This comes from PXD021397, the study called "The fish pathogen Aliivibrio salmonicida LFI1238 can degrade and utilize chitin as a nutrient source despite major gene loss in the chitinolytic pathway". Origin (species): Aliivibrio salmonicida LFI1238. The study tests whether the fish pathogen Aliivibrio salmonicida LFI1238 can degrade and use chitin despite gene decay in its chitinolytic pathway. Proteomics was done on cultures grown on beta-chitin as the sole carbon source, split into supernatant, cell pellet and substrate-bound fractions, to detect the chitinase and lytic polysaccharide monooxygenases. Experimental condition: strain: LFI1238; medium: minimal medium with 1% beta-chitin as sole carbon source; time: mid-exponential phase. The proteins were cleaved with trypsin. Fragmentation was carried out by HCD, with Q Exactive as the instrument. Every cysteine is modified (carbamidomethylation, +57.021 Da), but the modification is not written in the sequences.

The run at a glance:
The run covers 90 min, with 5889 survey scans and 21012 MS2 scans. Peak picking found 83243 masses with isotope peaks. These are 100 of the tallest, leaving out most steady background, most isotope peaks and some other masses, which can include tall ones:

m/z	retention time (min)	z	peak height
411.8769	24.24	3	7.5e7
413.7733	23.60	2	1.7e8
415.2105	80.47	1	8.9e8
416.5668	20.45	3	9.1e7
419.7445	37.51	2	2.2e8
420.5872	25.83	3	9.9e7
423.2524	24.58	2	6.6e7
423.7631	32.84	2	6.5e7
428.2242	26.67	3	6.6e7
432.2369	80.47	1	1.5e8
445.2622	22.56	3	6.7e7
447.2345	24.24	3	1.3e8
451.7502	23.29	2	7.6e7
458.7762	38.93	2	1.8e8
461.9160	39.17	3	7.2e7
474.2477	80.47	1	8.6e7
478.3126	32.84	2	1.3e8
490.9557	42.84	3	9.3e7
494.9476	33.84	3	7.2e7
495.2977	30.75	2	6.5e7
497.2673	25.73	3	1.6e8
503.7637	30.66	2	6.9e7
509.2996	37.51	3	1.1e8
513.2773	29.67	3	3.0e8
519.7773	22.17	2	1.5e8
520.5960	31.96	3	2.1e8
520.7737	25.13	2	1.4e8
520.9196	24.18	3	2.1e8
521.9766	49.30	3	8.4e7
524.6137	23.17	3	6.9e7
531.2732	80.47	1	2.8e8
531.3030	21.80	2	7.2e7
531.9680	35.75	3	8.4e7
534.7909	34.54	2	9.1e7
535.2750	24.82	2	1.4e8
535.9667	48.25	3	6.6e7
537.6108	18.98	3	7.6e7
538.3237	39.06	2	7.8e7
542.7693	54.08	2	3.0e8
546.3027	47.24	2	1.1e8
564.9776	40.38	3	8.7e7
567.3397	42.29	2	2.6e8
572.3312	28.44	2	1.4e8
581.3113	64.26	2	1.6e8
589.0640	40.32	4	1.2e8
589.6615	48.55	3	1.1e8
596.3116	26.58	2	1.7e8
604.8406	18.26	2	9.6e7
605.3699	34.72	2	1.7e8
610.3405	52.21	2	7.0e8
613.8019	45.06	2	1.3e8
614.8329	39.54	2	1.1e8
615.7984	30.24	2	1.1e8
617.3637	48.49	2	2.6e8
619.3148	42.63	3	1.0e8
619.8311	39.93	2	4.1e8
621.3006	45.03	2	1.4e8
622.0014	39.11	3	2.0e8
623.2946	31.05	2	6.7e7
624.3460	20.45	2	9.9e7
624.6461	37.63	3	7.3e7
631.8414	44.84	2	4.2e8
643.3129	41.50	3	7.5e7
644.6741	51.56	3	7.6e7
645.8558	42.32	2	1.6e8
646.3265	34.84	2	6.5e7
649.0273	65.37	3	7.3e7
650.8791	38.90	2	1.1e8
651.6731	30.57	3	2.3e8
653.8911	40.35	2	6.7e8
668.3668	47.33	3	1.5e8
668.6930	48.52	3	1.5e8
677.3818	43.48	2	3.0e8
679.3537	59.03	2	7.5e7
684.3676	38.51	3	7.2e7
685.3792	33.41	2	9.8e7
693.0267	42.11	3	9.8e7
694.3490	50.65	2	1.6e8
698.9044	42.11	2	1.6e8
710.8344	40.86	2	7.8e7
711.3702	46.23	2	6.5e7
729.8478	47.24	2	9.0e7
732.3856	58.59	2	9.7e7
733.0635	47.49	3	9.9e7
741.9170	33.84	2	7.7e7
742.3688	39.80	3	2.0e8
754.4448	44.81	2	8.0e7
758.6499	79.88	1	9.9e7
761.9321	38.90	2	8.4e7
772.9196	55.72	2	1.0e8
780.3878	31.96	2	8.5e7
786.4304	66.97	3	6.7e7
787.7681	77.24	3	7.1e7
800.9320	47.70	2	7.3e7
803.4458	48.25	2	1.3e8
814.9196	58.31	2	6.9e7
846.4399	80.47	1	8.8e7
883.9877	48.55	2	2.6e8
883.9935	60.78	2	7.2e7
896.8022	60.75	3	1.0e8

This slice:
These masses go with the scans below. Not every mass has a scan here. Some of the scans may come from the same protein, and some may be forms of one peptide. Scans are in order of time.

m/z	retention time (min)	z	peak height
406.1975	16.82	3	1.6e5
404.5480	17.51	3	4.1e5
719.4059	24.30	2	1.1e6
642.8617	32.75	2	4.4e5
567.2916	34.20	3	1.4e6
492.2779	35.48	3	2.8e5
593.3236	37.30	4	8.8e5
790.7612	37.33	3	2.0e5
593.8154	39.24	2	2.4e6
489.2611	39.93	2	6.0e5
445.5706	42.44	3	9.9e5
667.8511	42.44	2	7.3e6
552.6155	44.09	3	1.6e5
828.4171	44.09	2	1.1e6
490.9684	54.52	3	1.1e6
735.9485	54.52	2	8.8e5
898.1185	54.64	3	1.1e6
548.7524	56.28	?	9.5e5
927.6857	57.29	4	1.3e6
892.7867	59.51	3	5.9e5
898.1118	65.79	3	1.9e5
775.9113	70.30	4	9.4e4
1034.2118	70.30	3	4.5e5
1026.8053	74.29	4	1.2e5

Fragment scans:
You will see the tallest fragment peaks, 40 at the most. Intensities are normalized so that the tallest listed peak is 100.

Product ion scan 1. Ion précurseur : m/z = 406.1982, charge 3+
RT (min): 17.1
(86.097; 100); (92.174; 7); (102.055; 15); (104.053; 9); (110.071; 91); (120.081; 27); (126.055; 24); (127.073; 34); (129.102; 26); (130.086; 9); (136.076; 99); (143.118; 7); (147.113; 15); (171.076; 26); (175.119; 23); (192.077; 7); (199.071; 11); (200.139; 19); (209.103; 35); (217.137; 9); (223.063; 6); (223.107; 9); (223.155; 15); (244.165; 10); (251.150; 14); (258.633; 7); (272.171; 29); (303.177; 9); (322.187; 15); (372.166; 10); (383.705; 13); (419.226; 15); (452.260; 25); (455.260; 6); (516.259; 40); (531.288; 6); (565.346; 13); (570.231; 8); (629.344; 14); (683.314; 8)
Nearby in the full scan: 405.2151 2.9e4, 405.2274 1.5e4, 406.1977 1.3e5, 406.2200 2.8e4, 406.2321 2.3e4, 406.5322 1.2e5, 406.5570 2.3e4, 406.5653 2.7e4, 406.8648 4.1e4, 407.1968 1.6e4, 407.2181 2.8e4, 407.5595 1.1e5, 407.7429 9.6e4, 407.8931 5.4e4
Possible identities:
1. ESYAHLPM[+15.9949]PR 0.99
Protein: Protein TldD (tldD, B6EM94)
Peak assignments: 86.097 -> immonium L/I, 136.076 -> immonium Y, 110.071 -> immonium H, 516.259 -> y(4), 209.103 -> internal AH, 272.171 -> y(2), 452.260 -> y(4)-CH4SO, 175.119 -> y(1), 223.155 -> internal HL-CO, 322.187 -> internal AHL, 419.226 -> y(7) 2+, 102.055 -> a(1), 629.344 -> y(5), 251.150 -> internal HL, 565.346 -> y(5)-CH4SO, 383.705 -> y(6) 2+, 199.071 -> b(2)-H2O, 372.166 -> internal YAH, 104.053 -> immonium M, 570.231 -> b(5)-H2O, 683.314 -> b(6)-H2O, 258.633 -> y(4) 2+

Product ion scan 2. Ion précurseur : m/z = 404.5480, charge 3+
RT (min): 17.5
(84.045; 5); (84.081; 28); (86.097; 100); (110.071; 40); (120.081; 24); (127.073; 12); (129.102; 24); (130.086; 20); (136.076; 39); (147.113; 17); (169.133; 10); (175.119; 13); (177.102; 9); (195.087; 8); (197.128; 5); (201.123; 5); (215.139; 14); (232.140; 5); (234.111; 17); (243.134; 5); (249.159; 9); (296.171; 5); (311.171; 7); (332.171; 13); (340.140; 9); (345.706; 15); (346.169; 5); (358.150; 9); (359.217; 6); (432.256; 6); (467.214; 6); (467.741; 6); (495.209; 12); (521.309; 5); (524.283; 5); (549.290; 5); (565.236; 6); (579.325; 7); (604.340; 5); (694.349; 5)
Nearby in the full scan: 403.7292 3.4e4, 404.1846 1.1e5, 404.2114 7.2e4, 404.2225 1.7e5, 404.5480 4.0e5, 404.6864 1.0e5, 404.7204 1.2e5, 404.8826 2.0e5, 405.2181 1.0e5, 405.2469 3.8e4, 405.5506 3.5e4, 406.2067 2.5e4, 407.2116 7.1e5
Possible identities:
1. HGYHPVNFLK 0.99
Protein: Transposase (VSAL_I1061, B6EIV2)
Peak assignments: 86.097 -> immonium L/I, 110.071 -> immonium H, 136.076 -> immonium Y, 84.081 -> immonium K-NH3, 129.102 -> y(1)-H2O, 120.081 -> immonium F, 130.086 -> y(1)-NH3, 147.113 -> y(1), 495.209 -> b(4), 169.133 -> internal PV-CO, 358.150 -> b(3), 340.140 -> b(3)-H2O, 195.087 -> b(2), 311.171 -> internal PVN, 359.217 -> y(6) 2+, 467.214 -> a(4), 197.128 -> internal PV, 346.169 -> b(6) 2+, 521.309 -> y(4)

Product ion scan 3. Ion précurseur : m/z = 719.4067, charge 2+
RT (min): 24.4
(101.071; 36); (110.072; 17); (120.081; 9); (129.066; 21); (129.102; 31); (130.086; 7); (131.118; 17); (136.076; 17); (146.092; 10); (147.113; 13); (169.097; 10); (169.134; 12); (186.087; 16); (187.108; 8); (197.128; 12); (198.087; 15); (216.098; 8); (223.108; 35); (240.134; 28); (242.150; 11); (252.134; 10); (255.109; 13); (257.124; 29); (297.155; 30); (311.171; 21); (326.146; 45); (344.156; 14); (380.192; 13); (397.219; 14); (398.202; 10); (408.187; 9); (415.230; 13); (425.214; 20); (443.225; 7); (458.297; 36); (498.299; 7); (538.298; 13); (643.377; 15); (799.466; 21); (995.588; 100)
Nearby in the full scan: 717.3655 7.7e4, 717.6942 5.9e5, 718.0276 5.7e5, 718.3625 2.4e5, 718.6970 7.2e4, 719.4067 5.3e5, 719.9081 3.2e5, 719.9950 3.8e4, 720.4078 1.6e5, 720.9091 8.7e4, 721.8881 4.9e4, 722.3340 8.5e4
Possible identities:
1. AGQSVPVGVGQPTLK 0.99
Protein: Protein TldD (tldD, B6EM94)
Peak assignments: 995.588 -> y(10), 326.146 -> b(4)-H2O, 101.071 -> a(2), 458.297 -> y(4), 129.102 -> y(1)-H2O, 257.124 -> b(3), 129.066 -> b(2), 799.466 -> y(8), 425.214 -> b(5)-H2O, 186.087 -> internal GQ, 643.377 -> y(6), 198.087 -> internal QS-H2O, 344.156 -> b(4), 538.298 -> internal PVGVGQ, 147.113 -> y(1), 415.230 -> a(5), 197.128 -> internal VP, 169.134 -> internal VP-CO, 169.097 -> internal SV-H2O, 187.108 -> internal SV, 216.098 -> internal QS, 443.225 -> b(5), 130.086 -> y(1)-NH3, 498.299 -> y(10) 2+

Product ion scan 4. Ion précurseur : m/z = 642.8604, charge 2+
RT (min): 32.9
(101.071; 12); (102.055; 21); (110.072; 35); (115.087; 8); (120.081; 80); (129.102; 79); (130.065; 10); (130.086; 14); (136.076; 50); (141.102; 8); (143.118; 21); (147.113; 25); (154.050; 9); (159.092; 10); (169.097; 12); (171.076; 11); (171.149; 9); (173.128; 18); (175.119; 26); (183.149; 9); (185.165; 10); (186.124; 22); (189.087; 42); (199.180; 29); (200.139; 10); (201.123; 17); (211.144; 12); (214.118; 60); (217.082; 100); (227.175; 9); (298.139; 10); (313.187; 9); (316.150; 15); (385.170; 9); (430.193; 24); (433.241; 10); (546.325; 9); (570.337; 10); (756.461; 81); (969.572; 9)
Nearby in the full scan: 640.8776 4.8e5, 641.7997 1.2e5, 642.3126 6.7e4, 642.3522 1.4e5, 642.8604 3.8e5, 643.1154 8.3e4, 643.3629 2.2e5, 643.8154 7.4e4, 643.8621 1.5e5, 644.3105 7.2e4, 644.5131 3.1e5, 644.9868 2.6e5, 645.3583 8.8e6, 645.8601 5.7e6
Possible identities:
1. SEVNVPLLNTAK 0.99
Protein: Glutathione-regulated potassium-efflux system ancillary protein (VSAL_II0407, B6ER31)
Peak assignments: 217.082 -> b(2), 756.461 -> y(7), 129.102 -> y(1)-H2O, 189.087 -> a(2), 147.113 -> y(1), 430.193 -> b(4), 102.055 -> immonium E, 201.123 -> y(2)-NH3, 316.150 -> b(3), 130.086 -> y(1)-NH3, 200.139 -> y(2)-H2O, 433.241 -> y(4), 298.139 -> b(3)-H2O, 546.325 -> y(5), 969.572 -> y(9), 313.187 -> internal VNV

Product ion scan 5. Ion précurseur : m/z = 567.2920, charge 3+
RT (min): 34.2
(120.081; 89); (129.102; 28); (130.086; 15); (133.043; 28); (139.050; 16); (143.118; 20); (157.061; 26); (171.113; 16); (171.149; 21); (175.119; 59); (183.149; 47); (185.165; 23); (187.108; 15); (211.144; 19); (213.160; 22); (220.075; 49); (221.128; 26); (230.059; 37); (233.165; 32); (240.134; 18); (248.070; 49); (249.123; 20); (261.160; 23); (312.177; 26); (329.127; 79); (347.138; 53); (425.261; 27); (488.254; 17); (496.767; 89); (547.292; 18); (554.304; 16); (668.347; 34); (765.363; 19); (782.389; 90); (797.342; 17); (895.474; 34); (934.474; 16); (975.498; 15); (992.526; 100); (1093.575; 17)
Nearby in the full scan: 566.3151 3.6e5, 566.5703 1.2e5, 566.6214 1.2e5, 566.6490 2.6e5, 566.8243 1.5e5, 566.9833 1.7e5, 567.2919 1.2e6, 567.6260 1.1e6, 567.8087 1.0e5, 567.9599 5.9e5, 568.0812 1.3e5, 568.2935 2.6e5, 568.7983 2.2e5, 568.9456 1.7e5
Possible identities:
1. CSVLFTPLNNELHR 0.99
Protein: Transposase (VSAL_I1061, B6EIV2)
Peak assignments: 992.526 -> y(8), 782.389 -> y(6), 120.081 -> immonium F, 496.767 -> y(8) 2+, 329.127 -> b(3)-H2O, 175.119 -> y(1), 347.138 -> b(3), 220.075 -> a(2), 248.070 -> b(2), 183.149 -> internal PL-CO, 230.059 -> b(2)-H2O, 668.347 -> y(5), 895.474 -> y(7), 233.165 -> internal LF-CO, 133.043 -> a(1), 425.261 -> y(3), 221.128 -> internal FT-CO, 312.177 -> y(2), 261.160 -> internal LF, 185.165 -> internal VL-CO, 213.160 -> internal VL, 249.123 -> internal FT, 765.363 -> y(6)-NH3, 211.144 -> internal PL, 547.292 -> y(9) 2+, 488.254 -> y(8)-NH3 2+, 1093.575 -> y(9), 554.304 -> y(4), 187.108 -> internal SV, 975.498 -> y(8)-NH3

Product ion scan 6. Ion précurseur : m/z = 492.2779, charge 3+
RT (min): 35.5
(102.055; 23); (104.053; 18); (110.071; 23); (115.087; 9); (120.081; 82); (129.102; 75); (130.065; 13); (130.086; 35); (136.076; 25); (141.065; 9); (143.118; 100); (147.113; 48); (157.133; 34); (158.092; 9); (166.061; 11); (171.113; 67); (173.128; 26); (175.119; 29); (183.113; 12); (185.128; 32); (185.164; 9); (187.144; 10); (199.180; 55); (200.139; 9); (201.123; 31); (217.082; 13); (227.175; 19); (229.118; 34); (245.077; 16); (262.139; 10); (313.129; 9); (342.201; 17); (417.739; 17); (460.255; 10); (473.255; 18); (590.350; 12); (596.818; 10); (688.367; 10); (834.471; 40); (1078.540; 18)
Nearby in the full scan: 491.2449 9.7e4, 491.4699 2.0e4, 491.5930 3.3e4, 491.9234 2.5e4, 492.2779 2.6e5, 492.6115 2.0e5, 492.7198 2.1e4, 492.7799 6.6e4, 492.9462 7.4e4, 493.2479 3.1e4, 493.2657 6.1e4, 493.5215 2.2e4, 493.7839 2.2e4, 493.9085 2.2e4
Possible identities:
1. VALLDEPFSKLDK 0.99
Protein: ABC transporter, ATP-binding protein (VSAL_I2504, B6EKK8)
Peak assignments: 143.118 -> a(2), 120.081 -> immonium F, 129.102 -> y(1)-H2O, 171.113 -> b(2), 199.180 -> internal LL-CO, 147.113 -> y(1), 834.471 -> y(7), 130.086 -> y(1)-NH3, 229.118 -> internal LD, 157.133 -> internal AL-CO, 185.128 -> internal AL, 201.123 -> internal LD-CO, 102.055 -> immonium E, 227.175 -> internal LL, 1078.540 -> y(9), 473.255 -> y(8)-H2O 2+, 417.739 -> y(7) 2+, 342.201 -> internal LLD, 245.077 -> internal DE, 217.082 -> internal DE-CO, 590.350 -> y(5), 460.255 -> internal PFSK, 688.367 -> internal PFSKLD, 262.139 -> y(2)

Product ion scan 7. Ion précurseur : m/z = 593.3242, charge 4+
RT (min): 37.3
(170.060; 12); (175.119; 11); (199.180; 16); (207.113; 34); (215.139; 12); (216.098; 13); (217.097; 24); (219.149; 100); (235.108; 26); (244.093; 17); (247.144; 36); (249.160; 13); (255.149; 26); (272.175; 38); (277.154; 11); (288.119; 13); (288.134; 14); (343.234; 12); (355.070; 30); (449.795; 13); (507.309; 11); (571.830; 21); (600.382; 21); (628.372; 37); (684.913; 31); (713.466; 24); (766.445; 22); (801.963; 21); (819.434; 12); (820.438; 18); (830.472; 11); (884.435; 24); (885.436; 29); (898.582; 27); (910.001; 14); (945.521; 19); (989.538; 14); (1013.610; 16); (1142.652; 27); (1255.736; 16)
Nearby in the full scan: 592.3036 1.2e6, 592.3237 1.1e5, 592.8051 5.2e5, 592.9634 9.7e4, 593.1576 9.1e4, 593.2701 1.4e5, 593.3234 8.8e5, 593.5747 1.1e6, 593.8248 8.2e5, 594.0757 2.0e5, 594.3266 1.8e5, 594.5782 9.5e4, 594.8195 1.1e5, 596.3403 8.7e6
Possible identities:
1. FVFSASEAYLIEDGKITRPVK 0.99
Protein: Protein TldD (tldD, B6EM94)
Peak assignments: 219.149 -> a(2), 628.372 -> y(11) 2+, 247.144 -> b(2), 207.113 -> internal FS-CO, 684.913 -> y(12) 2+, 1142.652 -> y(10), 898.582 -> y(8), 235.108 -> internal FS, 713.466 -> y(6), 217.097 -> internal FS-H2O, 766.445 -> y(13) 2+, 801.963 -> y(14) 2+, 600.382 -> y(5), 571.830 -> y(10) 2+, 945.521 -> y(17) 2+, 1013.610 -> y(9), 1255.736 -> y(11), 910.001 -> y(16) 2+, 449.795 -> y(8) 2+, 288.119 -> internal ASE, 249.160 -> internal YL-CO, 343.234 -> y(3), 215.139 -> internal IT, 507.309 -> y(9) 2+, 277.154 -> internal YL

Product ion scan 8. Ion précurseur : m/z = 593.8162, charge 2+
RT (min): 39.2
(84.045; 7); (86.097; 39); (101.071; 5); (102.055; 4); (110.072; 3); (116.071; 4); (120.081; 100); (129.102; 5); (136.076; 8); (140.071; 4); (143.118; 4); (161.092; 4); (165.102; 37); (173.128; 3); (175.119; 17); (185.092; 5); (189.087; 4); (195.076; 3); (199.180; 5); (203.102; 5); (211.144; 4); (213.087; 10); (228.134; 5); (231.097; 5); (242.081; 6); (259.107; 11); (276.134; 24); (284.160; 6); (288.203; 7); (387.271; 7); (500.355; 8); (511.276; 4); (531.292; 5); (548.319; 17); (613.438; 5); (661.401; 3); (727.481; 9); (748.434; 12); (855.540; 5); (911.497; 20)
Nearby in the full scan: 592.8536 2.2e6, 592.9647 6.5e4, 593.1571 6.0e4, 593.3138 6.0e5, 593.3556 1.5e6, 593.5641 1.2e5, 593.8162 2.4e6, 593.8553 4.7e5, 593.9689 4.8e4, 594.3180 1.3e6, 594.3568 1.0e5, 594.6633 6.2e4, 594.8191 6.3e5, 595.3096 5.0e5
Possible identities:
1. FQYSLPLYR 0.99
Protein: Transposase (VSAL_I1061, B6EIV2)
Peak assignments: 120.081 -> immonium F, 86.097 -> immonium L/I, 276.134 -> b(2), 911.497 -> y(7), 175.119 -> y(1), 548.319 -> y(4), 748.434 -> y(6), 259.107 -> b(2)-NH3, 136.076 -> immonium Y, 84.045 -> immonium Q-NH3, 101.071 -> immonium Q, 531.292 -> y(4)-NH3, 211.144 -> internal LP, 511.276 -> y(8)-H2O 2+, 661.401 -> y(5)
Probably co-isolated: ETVQNLLVLR (2+), giving 231.097 -> b(2), 288.203 -> y(2), 387.271 -> y(3), 500.355 -> y(4), 613.438 -> y(5), 727.481 -> y(6), 855.540 -> y(7)

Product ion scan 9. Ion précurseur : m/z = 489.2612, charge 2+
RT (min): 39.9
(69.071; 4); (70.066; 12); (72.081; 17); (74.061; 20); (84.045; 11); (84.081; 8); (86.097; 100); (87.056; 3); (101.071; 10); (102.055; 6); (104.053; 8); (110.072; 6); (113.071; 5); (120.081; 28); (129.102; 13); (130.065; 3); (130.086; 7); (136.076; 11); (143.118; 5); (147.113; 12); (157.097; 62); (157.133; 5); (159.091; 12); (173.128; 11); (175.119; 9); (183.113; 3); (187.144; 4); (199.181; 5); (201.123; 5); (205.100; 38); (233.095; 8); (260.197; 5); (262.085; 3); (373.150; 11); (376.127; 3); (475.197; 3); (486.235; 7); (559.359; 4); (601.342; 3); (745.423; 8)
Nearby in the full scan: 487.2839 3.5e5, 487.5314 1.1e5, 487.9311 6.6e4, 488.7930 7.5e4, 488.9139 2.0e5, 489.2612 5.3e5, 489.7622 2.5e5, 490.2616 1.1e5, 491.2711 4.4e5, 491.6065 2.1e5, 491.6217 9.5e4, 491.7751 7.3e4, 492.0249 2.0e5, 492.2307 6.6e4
Possible identities:
1. TMADWLIK 0.99
Protein: Transposase (VSAL_I1061, B6EIV2)
Peak assignments: 86.097 -> immonium L/I, 205.100 -> a(2), 74.061 -> a(1), 129.102 -> y(1)-H2O, 159.091 -> immonium W, 147.113 -> y(1), 373.150 -> internal ADW, 84.081 -> immonium K-NH3, 104.053 -> immonium M, 233.095 -> b(2), 745.423 -> y(6), 130.086 -> y(1)-NH3, 486.235 -> internal ADWL, 260.197 -> y(2), 559.359 -> y(4)

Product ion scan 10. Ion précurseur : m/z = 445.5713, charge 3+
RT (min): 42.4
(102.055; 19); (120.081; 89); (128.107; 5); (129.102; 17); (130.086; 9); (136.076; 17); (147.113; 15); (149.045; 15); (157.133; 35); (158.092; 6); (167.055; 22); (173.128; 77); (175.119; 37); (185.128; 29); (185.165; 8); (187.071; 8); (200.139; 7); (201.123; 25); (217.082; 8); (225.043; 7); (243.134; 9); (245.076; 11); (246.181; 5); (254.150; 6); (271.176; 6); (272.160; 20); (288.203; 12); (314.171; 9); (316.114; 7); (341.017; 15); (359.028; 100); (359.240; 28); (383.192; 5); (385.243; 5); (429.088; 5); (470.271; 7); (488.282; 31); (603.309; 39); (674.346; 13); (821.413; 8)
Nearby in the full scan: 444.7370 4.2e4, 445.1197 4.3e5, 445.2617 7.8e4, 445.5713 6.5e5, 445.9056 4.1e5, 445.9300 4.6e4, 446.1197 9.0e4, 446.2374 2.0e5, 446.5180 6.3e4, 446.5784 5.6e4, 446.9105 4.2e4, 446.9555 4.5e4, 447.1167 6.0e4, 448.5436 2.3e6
Possible identities:
1. SIALEFADEAIR 0.99
Protein: Protein TldD (tldD, B6EM94)
Peak assignments: 120.081 -> immonium F, 173.128 -> a(2), 603.309 -> y(5), 175.119 -> y(1), 157.133 -> internal IA-CO, 488.282 -> y(4), 185.128 -> internal IA, 359.240 -> y(3), 201.123 -> b(2), 272.160 -> b(3), 102.055 -> immonium E, 674.346 -> y(6), 288.203 -> y(2), 245.076 -> internal DE, 243.134 -> internal LE, 314.171 -> internal ALE, 217.082 -> internal DE-CO, 187.071 -> internal AD, 821.413 -> y(7), 316.114 -> internal ADE, 470.271 -> y(4)-H2O, 271.176 -> y(2)-NH3, 254.150 -> b(3)-H2O, 158.092 -> y(1)-NH3, 385.243 -> b(4)

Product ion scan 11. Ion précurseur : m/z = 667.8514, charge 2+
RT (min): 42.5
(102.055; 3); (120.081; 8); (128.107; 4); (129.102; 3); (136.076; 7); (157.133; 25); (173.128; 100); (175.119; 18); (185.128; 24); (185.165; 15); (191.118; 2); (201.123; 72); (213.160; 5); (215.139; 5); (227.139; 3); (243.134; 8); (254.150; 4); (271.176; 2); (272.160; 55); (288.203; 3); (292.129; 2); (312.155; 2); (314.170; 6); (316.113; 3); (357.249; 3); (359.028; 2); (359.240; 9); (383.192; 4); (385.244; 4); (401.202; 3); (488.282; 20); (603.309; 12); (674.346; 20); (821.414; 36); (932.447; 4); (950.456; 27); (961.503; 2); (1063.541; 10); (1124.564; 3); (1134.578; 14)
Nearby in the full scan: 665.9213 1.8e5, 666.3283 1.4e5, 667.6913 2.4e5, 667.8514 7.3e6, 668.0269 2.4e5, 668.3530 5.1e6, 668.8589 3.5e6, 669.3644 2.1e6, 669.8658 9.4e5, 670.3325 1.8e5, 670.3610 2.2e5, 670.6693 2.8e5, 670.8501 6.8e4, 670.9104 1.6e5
Same neutral mass as scan 10, in a different charge state and at about the same time. Shared peaks include scan 10's b(4), y(1), y(2), y(3), y(4), y(5), y(6) and y(7).
Possible identities:
1. SIALEFADEAIR 0.99
Protein: Protein TldD (tldD, B6EM94)
Peak assignments: 173.128 -> a(2), 201.123 -> b(2), 272.160 -> b(3), 821.414 -> y(7), 950.456 -> y(8), 157.133 -> internal IA-CO, 185.128 -> internal IA, 674.346 -> y(6), 488.282 -> y(4), 175.119 -> y(1), 1134.578 -> y(10), 603.309 -> y(5), 1063.541 -> y(9), 359.240 -> y(3), 243.134 -> internal LE, 120.081 -> immonium F, 314.170 -> internal ALE, 215.139 -> internal LE-CO, 385.244 -> b(4), 932.447 -> y(8)-H2O, 254.150 -> b(3)-H2O, 357.249 -> a(4), 288.203 -> y(2), 102.055 -> immonium E, 316.113 -> internal ADE, 271.176 -> y(2)-NH3

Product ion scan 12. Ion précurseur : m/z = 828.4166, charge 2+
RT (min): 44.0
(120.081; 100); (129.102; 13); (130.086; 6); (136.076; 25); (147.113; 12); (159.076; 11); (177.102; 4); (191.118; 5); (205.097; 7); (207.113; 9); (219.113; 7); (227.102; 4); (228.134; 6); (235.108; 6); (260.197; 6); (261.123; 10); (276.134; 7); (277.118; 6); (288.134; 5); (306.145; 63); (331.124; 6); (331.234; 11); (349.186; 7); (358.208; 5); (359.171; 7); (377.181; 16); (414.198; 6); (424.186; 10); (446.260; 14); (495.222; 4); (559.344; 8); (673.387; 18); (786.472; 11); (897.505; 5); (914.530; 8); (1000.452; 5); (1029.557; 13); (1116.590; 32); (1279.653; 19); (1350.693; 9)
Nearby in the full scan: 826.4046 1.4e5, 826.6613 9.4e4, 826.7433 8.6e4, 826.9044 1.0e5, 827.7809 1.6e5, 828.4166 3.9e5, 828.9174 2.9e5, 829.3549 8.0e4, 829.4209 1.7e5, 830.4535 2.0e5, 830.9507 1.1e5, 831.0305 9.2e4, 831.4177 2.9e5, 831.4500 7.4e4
Possible identities:
1. TGFAYSDQINLDALK 0.99
Protein: Protein TldD (tldD, B6EM94)
Peak assignments: 120.081 -> immonium F, 306.145 -> b(3), 1116.590 -> y(10), 136.076 -> immonium Y, 1279.653 -> y(11), 673.387 -> y(6), 377.181 -> b(4), 446.260 -> y(4), 129.102 -> y(1)-H2O, 1029.557 -> y(9), 147.113 -> y(1), 159.076 -> b(2), 331.234 -> y(3), 786.472 -> y(7), 1350.693 -> y(12), 207.113 -> internal AY-CO, 914.530 -> y(8), 559.344 -> y(5), 276.134 -> internal GFA, 205.097 -> internal GF, 349.186 -> a(4), 219.113 -> internal FA, 359.171 -> b(4)-H2O, 228.134 -> internal IN, 331.124 -> internal SDQ, 235.108 -> internal AY, 414.198 -> internal NLDA, 130.086 -> y(1)-NH3, 260.197 -> y(2), 288.134 -> b(3)-H2O, 191.118 -> internal FA-CO, 897.505 -> y(8)-NH3, 177.102 -> internal GF-CO

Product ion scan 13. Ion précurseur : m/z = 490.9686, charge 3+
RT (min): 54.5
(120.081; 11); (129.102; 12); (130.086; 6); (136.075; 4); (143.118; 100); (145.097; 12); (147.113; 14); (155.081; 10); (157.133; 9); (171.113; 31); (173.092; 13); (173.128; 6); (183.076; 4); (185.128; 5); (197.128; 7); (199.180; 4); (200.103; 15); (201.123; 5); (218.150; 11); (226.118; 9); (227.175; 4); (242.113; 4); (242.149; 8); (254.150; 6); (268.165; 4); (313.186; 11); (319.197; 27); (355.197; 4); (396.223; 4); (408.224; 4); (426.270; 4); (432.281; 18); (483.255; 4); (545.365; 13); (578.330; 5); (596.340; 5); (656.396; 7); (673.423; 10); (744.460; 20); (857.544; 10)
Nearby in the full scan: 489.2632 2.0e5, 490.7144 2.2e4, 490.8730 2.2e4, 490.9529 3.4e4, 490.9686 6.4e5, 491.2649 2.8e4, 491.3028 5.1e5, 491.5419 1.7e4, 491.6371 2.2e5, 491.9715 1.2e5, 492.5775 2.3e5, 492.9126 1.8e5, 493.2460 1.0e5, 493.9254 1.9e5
Possible identities:
1. GIATASLLAQIITAK 0.99
Protein: Transposase (VSAL_I1061, B6EIV2)
Peak assignments: 143.118 -> a(2), 171.113 -> b(2), 319.197 -> y(3), 744.460 -> y(7), 432.281 -> y(4), 200.103 -> internal AQ, 147.113 -> y(1), 173.092 -> internal AT, 545.365 -> y(5), 129.102 -> y(1)-H2O, 145.097 -> internal AT-CO, 313.186 -> internal LAQ, 218.150 -> y(2), 155.081 -> internal AT-H2O, 673.423 -> y(6), 857.544 -> y(8), 157.133 -> internal IA-CO, 242.149 -> b(3), 656.396 -> y(6)-NH3, 130.086 -> y(1)-NH3, 201.123 -> y(2)-NH3, 596.340 -> b(7)-H2O, 185.128 -> internal IA, 227.175 -> internal LL, 483.255 -> b(6)-H2O, 426.270 -> internal LLAQ, 199.180 -> internal LL-CO, 396.223 -> b(5)-H2O

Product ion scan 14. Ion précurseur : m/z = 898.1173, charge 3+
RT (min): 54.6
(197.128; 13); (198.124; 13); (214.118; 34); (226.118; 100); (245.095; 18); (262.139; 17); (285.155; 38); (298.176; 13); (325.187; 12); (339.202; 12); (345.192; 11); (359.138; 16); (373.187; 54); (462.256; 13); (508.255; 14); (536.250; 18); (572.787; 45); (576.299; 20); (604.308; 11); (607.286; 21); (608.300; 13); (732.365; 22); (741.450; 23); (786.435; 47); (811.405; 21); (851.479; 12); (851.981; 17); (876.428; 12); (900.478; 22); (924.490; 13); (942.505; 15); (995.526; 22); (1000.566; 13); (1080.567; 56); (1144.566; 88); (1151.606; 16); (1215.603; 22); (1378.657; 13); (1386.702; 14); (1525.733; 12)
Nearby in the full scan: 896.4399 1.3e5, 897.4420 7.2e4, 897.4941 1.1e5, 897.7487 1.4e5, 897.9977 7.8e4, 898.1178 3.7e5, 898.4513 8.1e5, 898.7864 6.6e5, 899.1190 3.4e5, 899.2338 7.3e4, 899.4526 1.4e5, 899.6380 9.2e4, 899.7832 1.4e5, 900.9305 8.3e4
Possible identities:
1. VNAFTAQPIPQFYAPM[+15.9949]NPLNSLDK 0.99
Protein: Protein TldD (tldD, B6EM94)
Peak assignments: 226.118 -> internal QP, 1144.566 -> y(10), 1080.567 -> y(10)-CH4SO, 373.187 -> internal PQF, 786.435 -> y(7), 572.787 -> y(10) 2+, 285.155 -> b(3), 214.118 -> b(2), 900.478 -> y(8), 732.365 -> b(7), 1215.603 -> y(11), 811.405 -> b(8)-H2O, 607.286 -> internal PQFYA, 576.299 -> y(5), 536.250 -> internal PQFY, 245.095 -> internal PM[+15.9949], 262.139 -> y(2), 1151.606 -> y(11)-CH4SO, 359.138 -> internal PM[+15.9949]N, 942.505 -> b(9), 1378.657 -> y(12), 462.256 -> y(4), 198.124 -> internal QP-CO, 924.490 -> b(9)-H2O, 608.300 -> y(11) 2+, 325.187 -> internal NPL, 339.202 -> internal QPI, 1525.733 -> y(13), 604.308 -> b(6), 345.192 -> y(6) 2+

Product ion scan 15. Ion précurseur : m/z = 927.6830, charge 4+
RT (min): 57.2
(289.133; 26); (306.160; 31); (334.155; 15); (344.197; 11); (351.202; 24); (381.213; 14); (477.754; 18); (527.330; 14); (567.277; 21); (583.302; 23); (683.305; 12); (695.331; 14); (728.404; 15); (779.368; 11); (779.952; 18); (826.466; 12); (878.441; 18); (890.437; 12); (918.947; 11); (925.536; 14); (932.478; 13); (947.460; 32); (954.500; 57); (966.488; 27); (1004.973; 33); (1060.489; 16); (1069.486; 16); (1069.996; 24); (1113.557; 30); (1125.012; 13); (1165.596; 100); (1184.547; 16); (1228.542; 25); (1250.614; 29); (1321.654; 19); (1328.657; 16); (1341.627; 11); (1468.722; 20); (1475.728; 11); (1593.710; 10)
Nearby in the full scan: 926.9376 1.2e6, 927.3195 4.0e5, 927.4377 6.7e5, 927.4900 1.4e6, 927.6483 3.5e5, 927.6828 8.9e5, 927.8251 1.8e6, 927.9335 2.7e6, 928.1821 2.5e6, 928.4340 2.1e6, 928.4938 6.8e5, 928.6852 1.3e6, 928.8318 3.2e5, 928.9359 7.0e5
Possible identities: no peptide assigned

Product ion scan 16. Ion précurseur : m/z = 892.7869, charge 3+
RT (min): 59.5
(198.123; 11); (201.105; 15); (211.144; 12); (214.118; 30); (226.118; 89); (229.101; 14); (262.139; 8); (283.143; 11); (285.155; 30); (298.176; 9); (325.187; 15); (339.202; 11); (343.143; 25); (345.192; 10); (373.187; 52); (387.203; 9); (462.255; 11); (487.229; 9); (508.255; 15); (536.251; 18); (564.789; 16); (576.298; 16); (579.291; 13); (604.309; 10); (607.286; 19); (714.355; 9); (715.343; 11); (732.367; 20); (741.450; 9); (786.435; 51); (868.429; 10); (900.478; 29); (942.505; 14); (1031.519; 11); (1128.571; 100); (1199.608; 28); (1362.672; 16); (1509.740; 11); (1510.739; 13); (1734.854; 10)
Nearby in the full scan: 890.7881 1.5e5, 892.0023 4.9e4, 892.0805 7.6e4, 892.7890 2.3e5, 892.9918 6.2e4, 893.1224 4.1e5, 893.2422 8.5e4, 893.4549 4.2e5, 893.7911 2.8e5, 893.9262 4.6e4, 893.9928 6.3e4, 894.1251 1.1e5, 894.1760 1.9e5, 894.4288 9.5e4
Relative to scan 14, this peptide measures about 15.99 Da lighter. The peaks in common include scan 14's b(7), b(9), y(2), y(4), y(5), y(6) 2+, y(7) and y(8). Moved by the same mass, divided by the ion's charge: that scan's y(10) to 1128.571, y(10) 2+ to 564.789, y(11) to 1199.608, y(12) to 1362.672, y(13) to 1509.740.
Possible identities:
1. VNAFTAQPIPQFYAPMNPLNSLDK 0.99
Protein: Protein TldD (tldD, B6EM94)
Peak assignments: 1128.571 -> y(10), 226.118 -> internal QP, 373.187 -> internal PQF, 786.435 -> y(7), 214.118 -> b(2), 285.155 -> b(3), 900.478 -> y(8), 1199.608 -> y(11), 343.143 -> internal PMN, 732.367 -> b(7), 607.286 -> internal PQFYA, 536.251 -> internal PQFY, 564.789 -> y(10) 2+, 1362.672 -> y(12), 576.298 -> y(5), 325.187 -> internal NPL, 201.105 -> internal PM-CO, 229.101 -> internal PM, 942.505 -> b(9), 1510.739 -> y(13) isotope, 211.144 -> internal PI, 198.123 -> internal QP-CO, 715.343 -> b(7)-NH3, 462.255 -> y(4), 1509.740 -> y(13), 1031.519 -> y(9), 339.202 -> internal QPI, 345.192 -> y(6) 2+, 604.309 -> b(6), 1734.854 -> y(15), 714.355 -> b(7)-H2O, 262.139 -> y(2)

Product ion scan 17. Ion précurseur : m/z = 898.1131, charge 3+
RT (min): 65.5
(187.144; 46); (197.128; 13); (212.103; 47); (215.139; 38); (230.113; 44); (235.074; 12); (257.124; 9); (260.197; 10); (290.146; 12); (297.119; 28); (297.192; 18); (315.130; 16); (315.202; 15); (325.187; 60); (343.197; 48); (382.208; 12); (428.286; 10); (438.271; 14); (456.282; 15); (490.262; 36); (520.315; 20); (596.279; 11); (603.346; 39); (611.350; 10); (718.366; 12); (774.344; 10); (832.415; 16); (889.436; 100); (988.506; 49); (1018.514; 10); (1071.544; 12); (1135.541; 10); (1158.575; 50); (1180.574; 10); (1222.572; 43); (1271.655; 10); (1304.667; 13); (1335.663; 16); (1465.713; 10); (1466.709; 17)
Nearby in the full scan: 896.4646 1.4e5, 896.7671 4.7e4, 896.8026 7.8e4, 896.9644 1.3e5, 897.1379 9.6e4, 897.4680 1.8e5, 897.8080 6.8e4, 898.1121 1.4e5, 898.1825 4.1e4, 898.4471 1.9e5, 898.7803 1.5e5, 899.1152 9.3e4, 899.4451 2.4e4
Possible identities:
1. GATLIGSGIEAMQQISM[+15.9949]VGNDLSLDR 0.99
Protein: Protein TldD (tldD, B6EM94)
Peak assignments: 889.436 -> y(8), 325.187 -> b(4)-H2O, 1158.575 -> y(11)-CH4SO, 988.506 -> y(9), 343.197 -> b(4), 212.103 -> b(3)-H2O, 187.144 -> internal TL-CO, 230.113 -> b(3), 1222.572 -> y(11), 603.346 -> y(5), 215.139 -> internal TL, 490.262 -> y(4), 832.415 -> y(7), 1335.663 -> y(12), 456.282 -> b(5), 315.202 -> a(4), 438.271 -> b(5)-H2O, 197.128 -> internal TL-H2O, 1071.544 -> y(10)-CH4SO, 235.074 -> internal SM[+15.9949], 718.366 -> y(6), 290.146 -> y(2), 428.286 -> a(5), 1135.541 -> y(10), 1271.655 -> y(12)-CH4SO, 257.124 -> internal QQ

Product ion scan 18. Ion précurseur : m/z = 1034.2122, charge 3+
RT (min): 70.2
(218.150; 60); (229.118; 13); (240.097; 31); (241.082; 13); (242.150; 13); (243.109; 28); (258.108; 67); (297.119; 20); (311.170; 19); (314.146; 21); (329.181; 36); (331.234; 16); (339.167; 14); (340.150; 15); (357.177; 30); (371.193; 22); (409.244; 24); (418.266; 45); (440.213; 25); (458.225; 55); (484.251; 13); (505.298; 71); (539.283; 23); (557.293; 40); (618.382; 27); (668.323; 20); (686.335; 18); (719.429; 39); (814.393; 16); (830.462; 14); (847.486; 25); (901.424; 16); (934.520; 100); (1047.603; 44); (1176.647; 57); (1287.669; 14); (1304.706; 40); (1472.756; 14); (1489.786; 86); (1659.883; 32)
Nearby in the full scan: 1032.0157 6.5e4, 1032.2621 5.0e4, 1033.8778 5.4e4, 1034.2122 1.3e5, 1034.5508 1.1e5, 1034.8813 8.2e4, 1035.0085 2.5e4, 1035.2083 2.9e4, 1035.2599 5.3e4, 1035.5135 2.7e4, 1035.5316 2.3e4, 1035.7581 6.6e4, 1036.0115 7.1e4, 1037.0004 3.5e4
Possible identities:
1. SLQEVEQSLLNQAGIGQQELSQTLSSIAK with an M+1 precursor 0.98
Protein: Protein TldD (tldD, B6EM94)
Peak assignments: 934.520 -> y(9), 1489.786 -> y(14), 505.298 -> y(5), 258.108 -> internal QE, 218.150 -> y(2), 1176.647 -> y(11), 458.225 -> b(4), 418.266 -> y(4), 1047.603 -> y(10), 557.293 -> b(5), 1304.706 -> y(12), 719.429 -> y(7), 329.181 -> b(3), 1659.883 -> y(16), 240.097 -> internal QE-H2O, 357.177 -> internal QEV, 243.109 -> internal NQ, 618.382 -> y(6), 847.486 -> y(8), 440.213 -> b(4)-H2O, 539.283 -> b(5)-H2O, 371.193 -> internal LQE, 314.146 -> internal NQA, 668.323 -> b(6)-H2O, 311.170 -> b(3)-H2O, 686.335 -> b(6), 814.393 -> b(7), 331.234 -> y(3), 901.424 -> b(8), 1472.756 -> y(14)-NH3, 1287.669 -> y(12)-NH3, 339.167 -> internal QEV-H2O, 229.118 -> internal EV, 242.150 -> internal LQ

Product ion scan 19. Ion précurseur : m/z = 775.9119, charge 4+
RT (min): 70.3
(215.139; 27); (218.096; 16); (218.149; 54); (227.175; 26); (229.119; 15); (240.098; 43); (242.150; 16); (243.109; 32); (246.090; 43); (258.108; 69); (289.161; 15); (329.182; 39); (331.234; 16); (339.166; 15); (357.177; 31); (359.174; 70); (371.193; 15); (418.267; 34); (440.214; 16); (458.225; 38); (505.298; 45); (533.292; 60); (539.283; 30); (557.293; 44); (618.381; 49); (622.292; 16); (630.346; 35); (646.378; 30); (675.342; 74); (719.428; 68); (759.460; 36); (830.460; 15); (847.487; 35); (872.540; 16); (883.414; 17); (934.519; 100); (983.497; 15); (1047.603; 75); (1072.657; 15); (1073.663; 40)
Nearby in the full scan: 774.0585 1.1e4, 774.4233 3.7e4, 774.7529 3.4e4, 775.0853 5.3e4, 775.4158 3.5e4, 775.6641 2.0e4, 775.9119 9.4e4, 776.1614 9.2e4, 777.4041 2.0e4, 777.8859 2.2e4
Possible identities:
1. SLQEVEQSLLNQAGIGQQELSQTLSSIAK with an M+1 precursor 0.85
Protein: Protein TldD (tldD, B6EM94)
Peak assignments: 934.519 -> y(9), 1047.603 -> y(10), 258.108 -> internal QE, 719.428 -> y(7), 218.149 -> y(2), 618.381 -> y(6), 505.298 -> y(5), 557.293 -> b(5), 240.098 -> internal QE-H2O, 329.182 -> b(3), 458.225 -> b(4), 847.487 -> y(8), 418.267 -> y(4), 243.109 -> internal NQ, 357.177 -> internal QEV, 539.283 -> b(5)-H2O, 215.139 -> internal TL, 227.175 -> internal LL, 883.414 -> b(8)-H2O, 331.234 -> y(3), 242.150 -> internal LQ, 440.214 -> b(4)-H2O, 339.166 -> internal QEV-H2O, 229.119 -> internal EV, 371.193 -> internal LQE

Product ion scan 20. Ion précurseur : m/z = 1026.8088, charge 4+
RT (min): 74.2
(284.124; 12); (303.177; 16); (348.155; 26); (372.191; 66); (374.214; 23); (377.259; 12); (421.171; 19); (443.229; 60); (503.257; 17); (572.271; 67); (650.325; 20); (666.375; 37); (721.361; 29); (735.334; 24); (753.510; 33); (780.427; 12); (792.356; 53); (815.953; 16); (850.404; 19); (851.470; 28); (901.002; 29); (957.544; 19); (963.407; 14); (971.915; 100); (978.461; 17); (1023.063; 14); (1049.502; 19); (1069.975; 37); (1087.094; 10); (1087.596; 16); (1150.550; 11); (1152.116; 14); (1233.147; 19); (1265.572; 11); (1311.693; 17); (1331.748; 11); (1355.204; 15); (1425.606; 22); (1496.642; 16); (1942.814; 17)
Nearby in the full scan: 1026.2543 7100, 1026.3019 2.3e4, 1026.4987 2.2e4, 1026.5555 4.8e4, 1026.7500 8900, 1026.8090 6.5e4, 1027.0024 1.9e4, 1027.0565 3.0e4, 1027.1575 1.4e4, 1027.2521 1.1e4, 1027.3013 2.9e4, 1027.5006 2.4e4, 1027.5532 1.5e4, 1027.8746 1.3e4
Possible identities:
1. AKEPLIQEVSVSISGVYEQMLVAALDGTYAADIRPLVR with an M+2 precursor 0.85
Protein: Protein TldD (tldD, B6EM94)
Peak assignments: 666.375 -> y(12) 2+, 753.510 -> y(6), 851.470 -> y(16) 2+, 421.171 -> internal YEQ, 957.544 -> y(18) 2+, 1233.147 -> y(22) 2+, 1087.596 -> y(20) 2+ isotope, 815.953 -> y(15) 2+, 1023.063 -> y(19) 2+, 780.427 -> y(14) 2+, 377.259 -> y(6) 2+, 1331.748 -> y(12), 1087.094 -> y(20) 2+

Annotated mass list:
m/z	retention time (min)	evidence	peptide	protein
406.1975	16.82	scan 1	ESYAHLPM[+15.9949]PR	tldD
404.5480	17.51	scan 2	HGYHPVNFLK	Transposase (B6EIV2)
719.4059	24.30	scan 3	AGQSVPVGVGQPTLK	tldD
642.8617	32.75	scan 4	SEVNVPLLNTAK	Glutathione-regulated potassium-efflux system ancillary protein (B6ER31)
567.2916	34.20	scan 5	CSVLFTPLNNELHR	Transposase (B6EIV2)
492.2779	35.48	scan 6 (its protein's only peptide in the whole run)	VALLDEPFSKLDK	ABC transporter, ATP-binding protein (B6EKK8) (rests on one peptide)
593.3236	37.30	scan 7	FVFSASEAYLIEDGKITRPVK	tldD
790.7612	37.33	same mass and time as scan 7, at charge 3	FVFSASEAYLIEDGKITRPVK	tldD
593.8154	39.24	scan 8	FQYSLPLYR	Transposase (B6EIV2)
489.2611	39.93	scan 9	TMADWLIK	Transposase (B6EIV2)
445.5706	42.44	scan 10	SIALEFADEAIR	tldD
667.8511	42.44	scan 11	SIALEFADEAIR	tldD
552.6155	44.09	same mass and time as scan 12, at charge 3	TGFAYSDQINLDALK	tldD
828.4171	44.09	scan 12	TGFAYSDQINLDALK	tldD
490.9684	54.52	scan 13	GIATASLLAQIITAK	Transposase (B6EIV2)
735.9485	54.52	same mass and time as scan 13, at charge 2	GIATASLLAQIITAK	Transposase (B6EIV2)
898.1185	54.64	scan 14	VNAFTAQPIPQFYAPM[+15.9949]NPLNSLDK	tldD
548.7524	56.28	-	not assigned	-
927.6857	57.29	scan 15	not assigned	-
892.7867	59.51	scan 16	VNAFTAQPIPQFYAPMNPLNSLDK	tldD
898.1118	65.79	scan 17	GATLIGSGIEAMQQISM[+15.9949]VGNDLSLDR	tldD
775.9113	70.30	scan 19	SLQEVEQSLLNQAGIGQQELSQTLSSIAK with an M+1 precursor	tldD
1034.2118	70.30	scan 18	SLQEVEQSLLNQAGIGQQELSQTLSSIAK with an M+1 precursor	tldD
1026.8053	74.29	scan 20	AKEPLIQEVSVSISGVYEQMLVAALDGTYAADIRPLVR with an M+2 precursor	tldD

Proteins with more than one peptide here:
- Scans 1, 3, 7, 10, 11, 12, 14, 16, 17, 18, 19 and 20: 9 peptides of Protein TldD (tldD, B6EM94). These scans cover residues 2-30, 76-90, 108-131, 147-184, 221-232, 353-362, 403-449 and 457-471 of its 481 residues.
- Scans 2, 5, 8, 9 and 13: 5 peptides of Transposase (VSAL_I1061, B6EIV2). These scans cover residues 164-187, 203-224 and 279-288 of its 495 residues.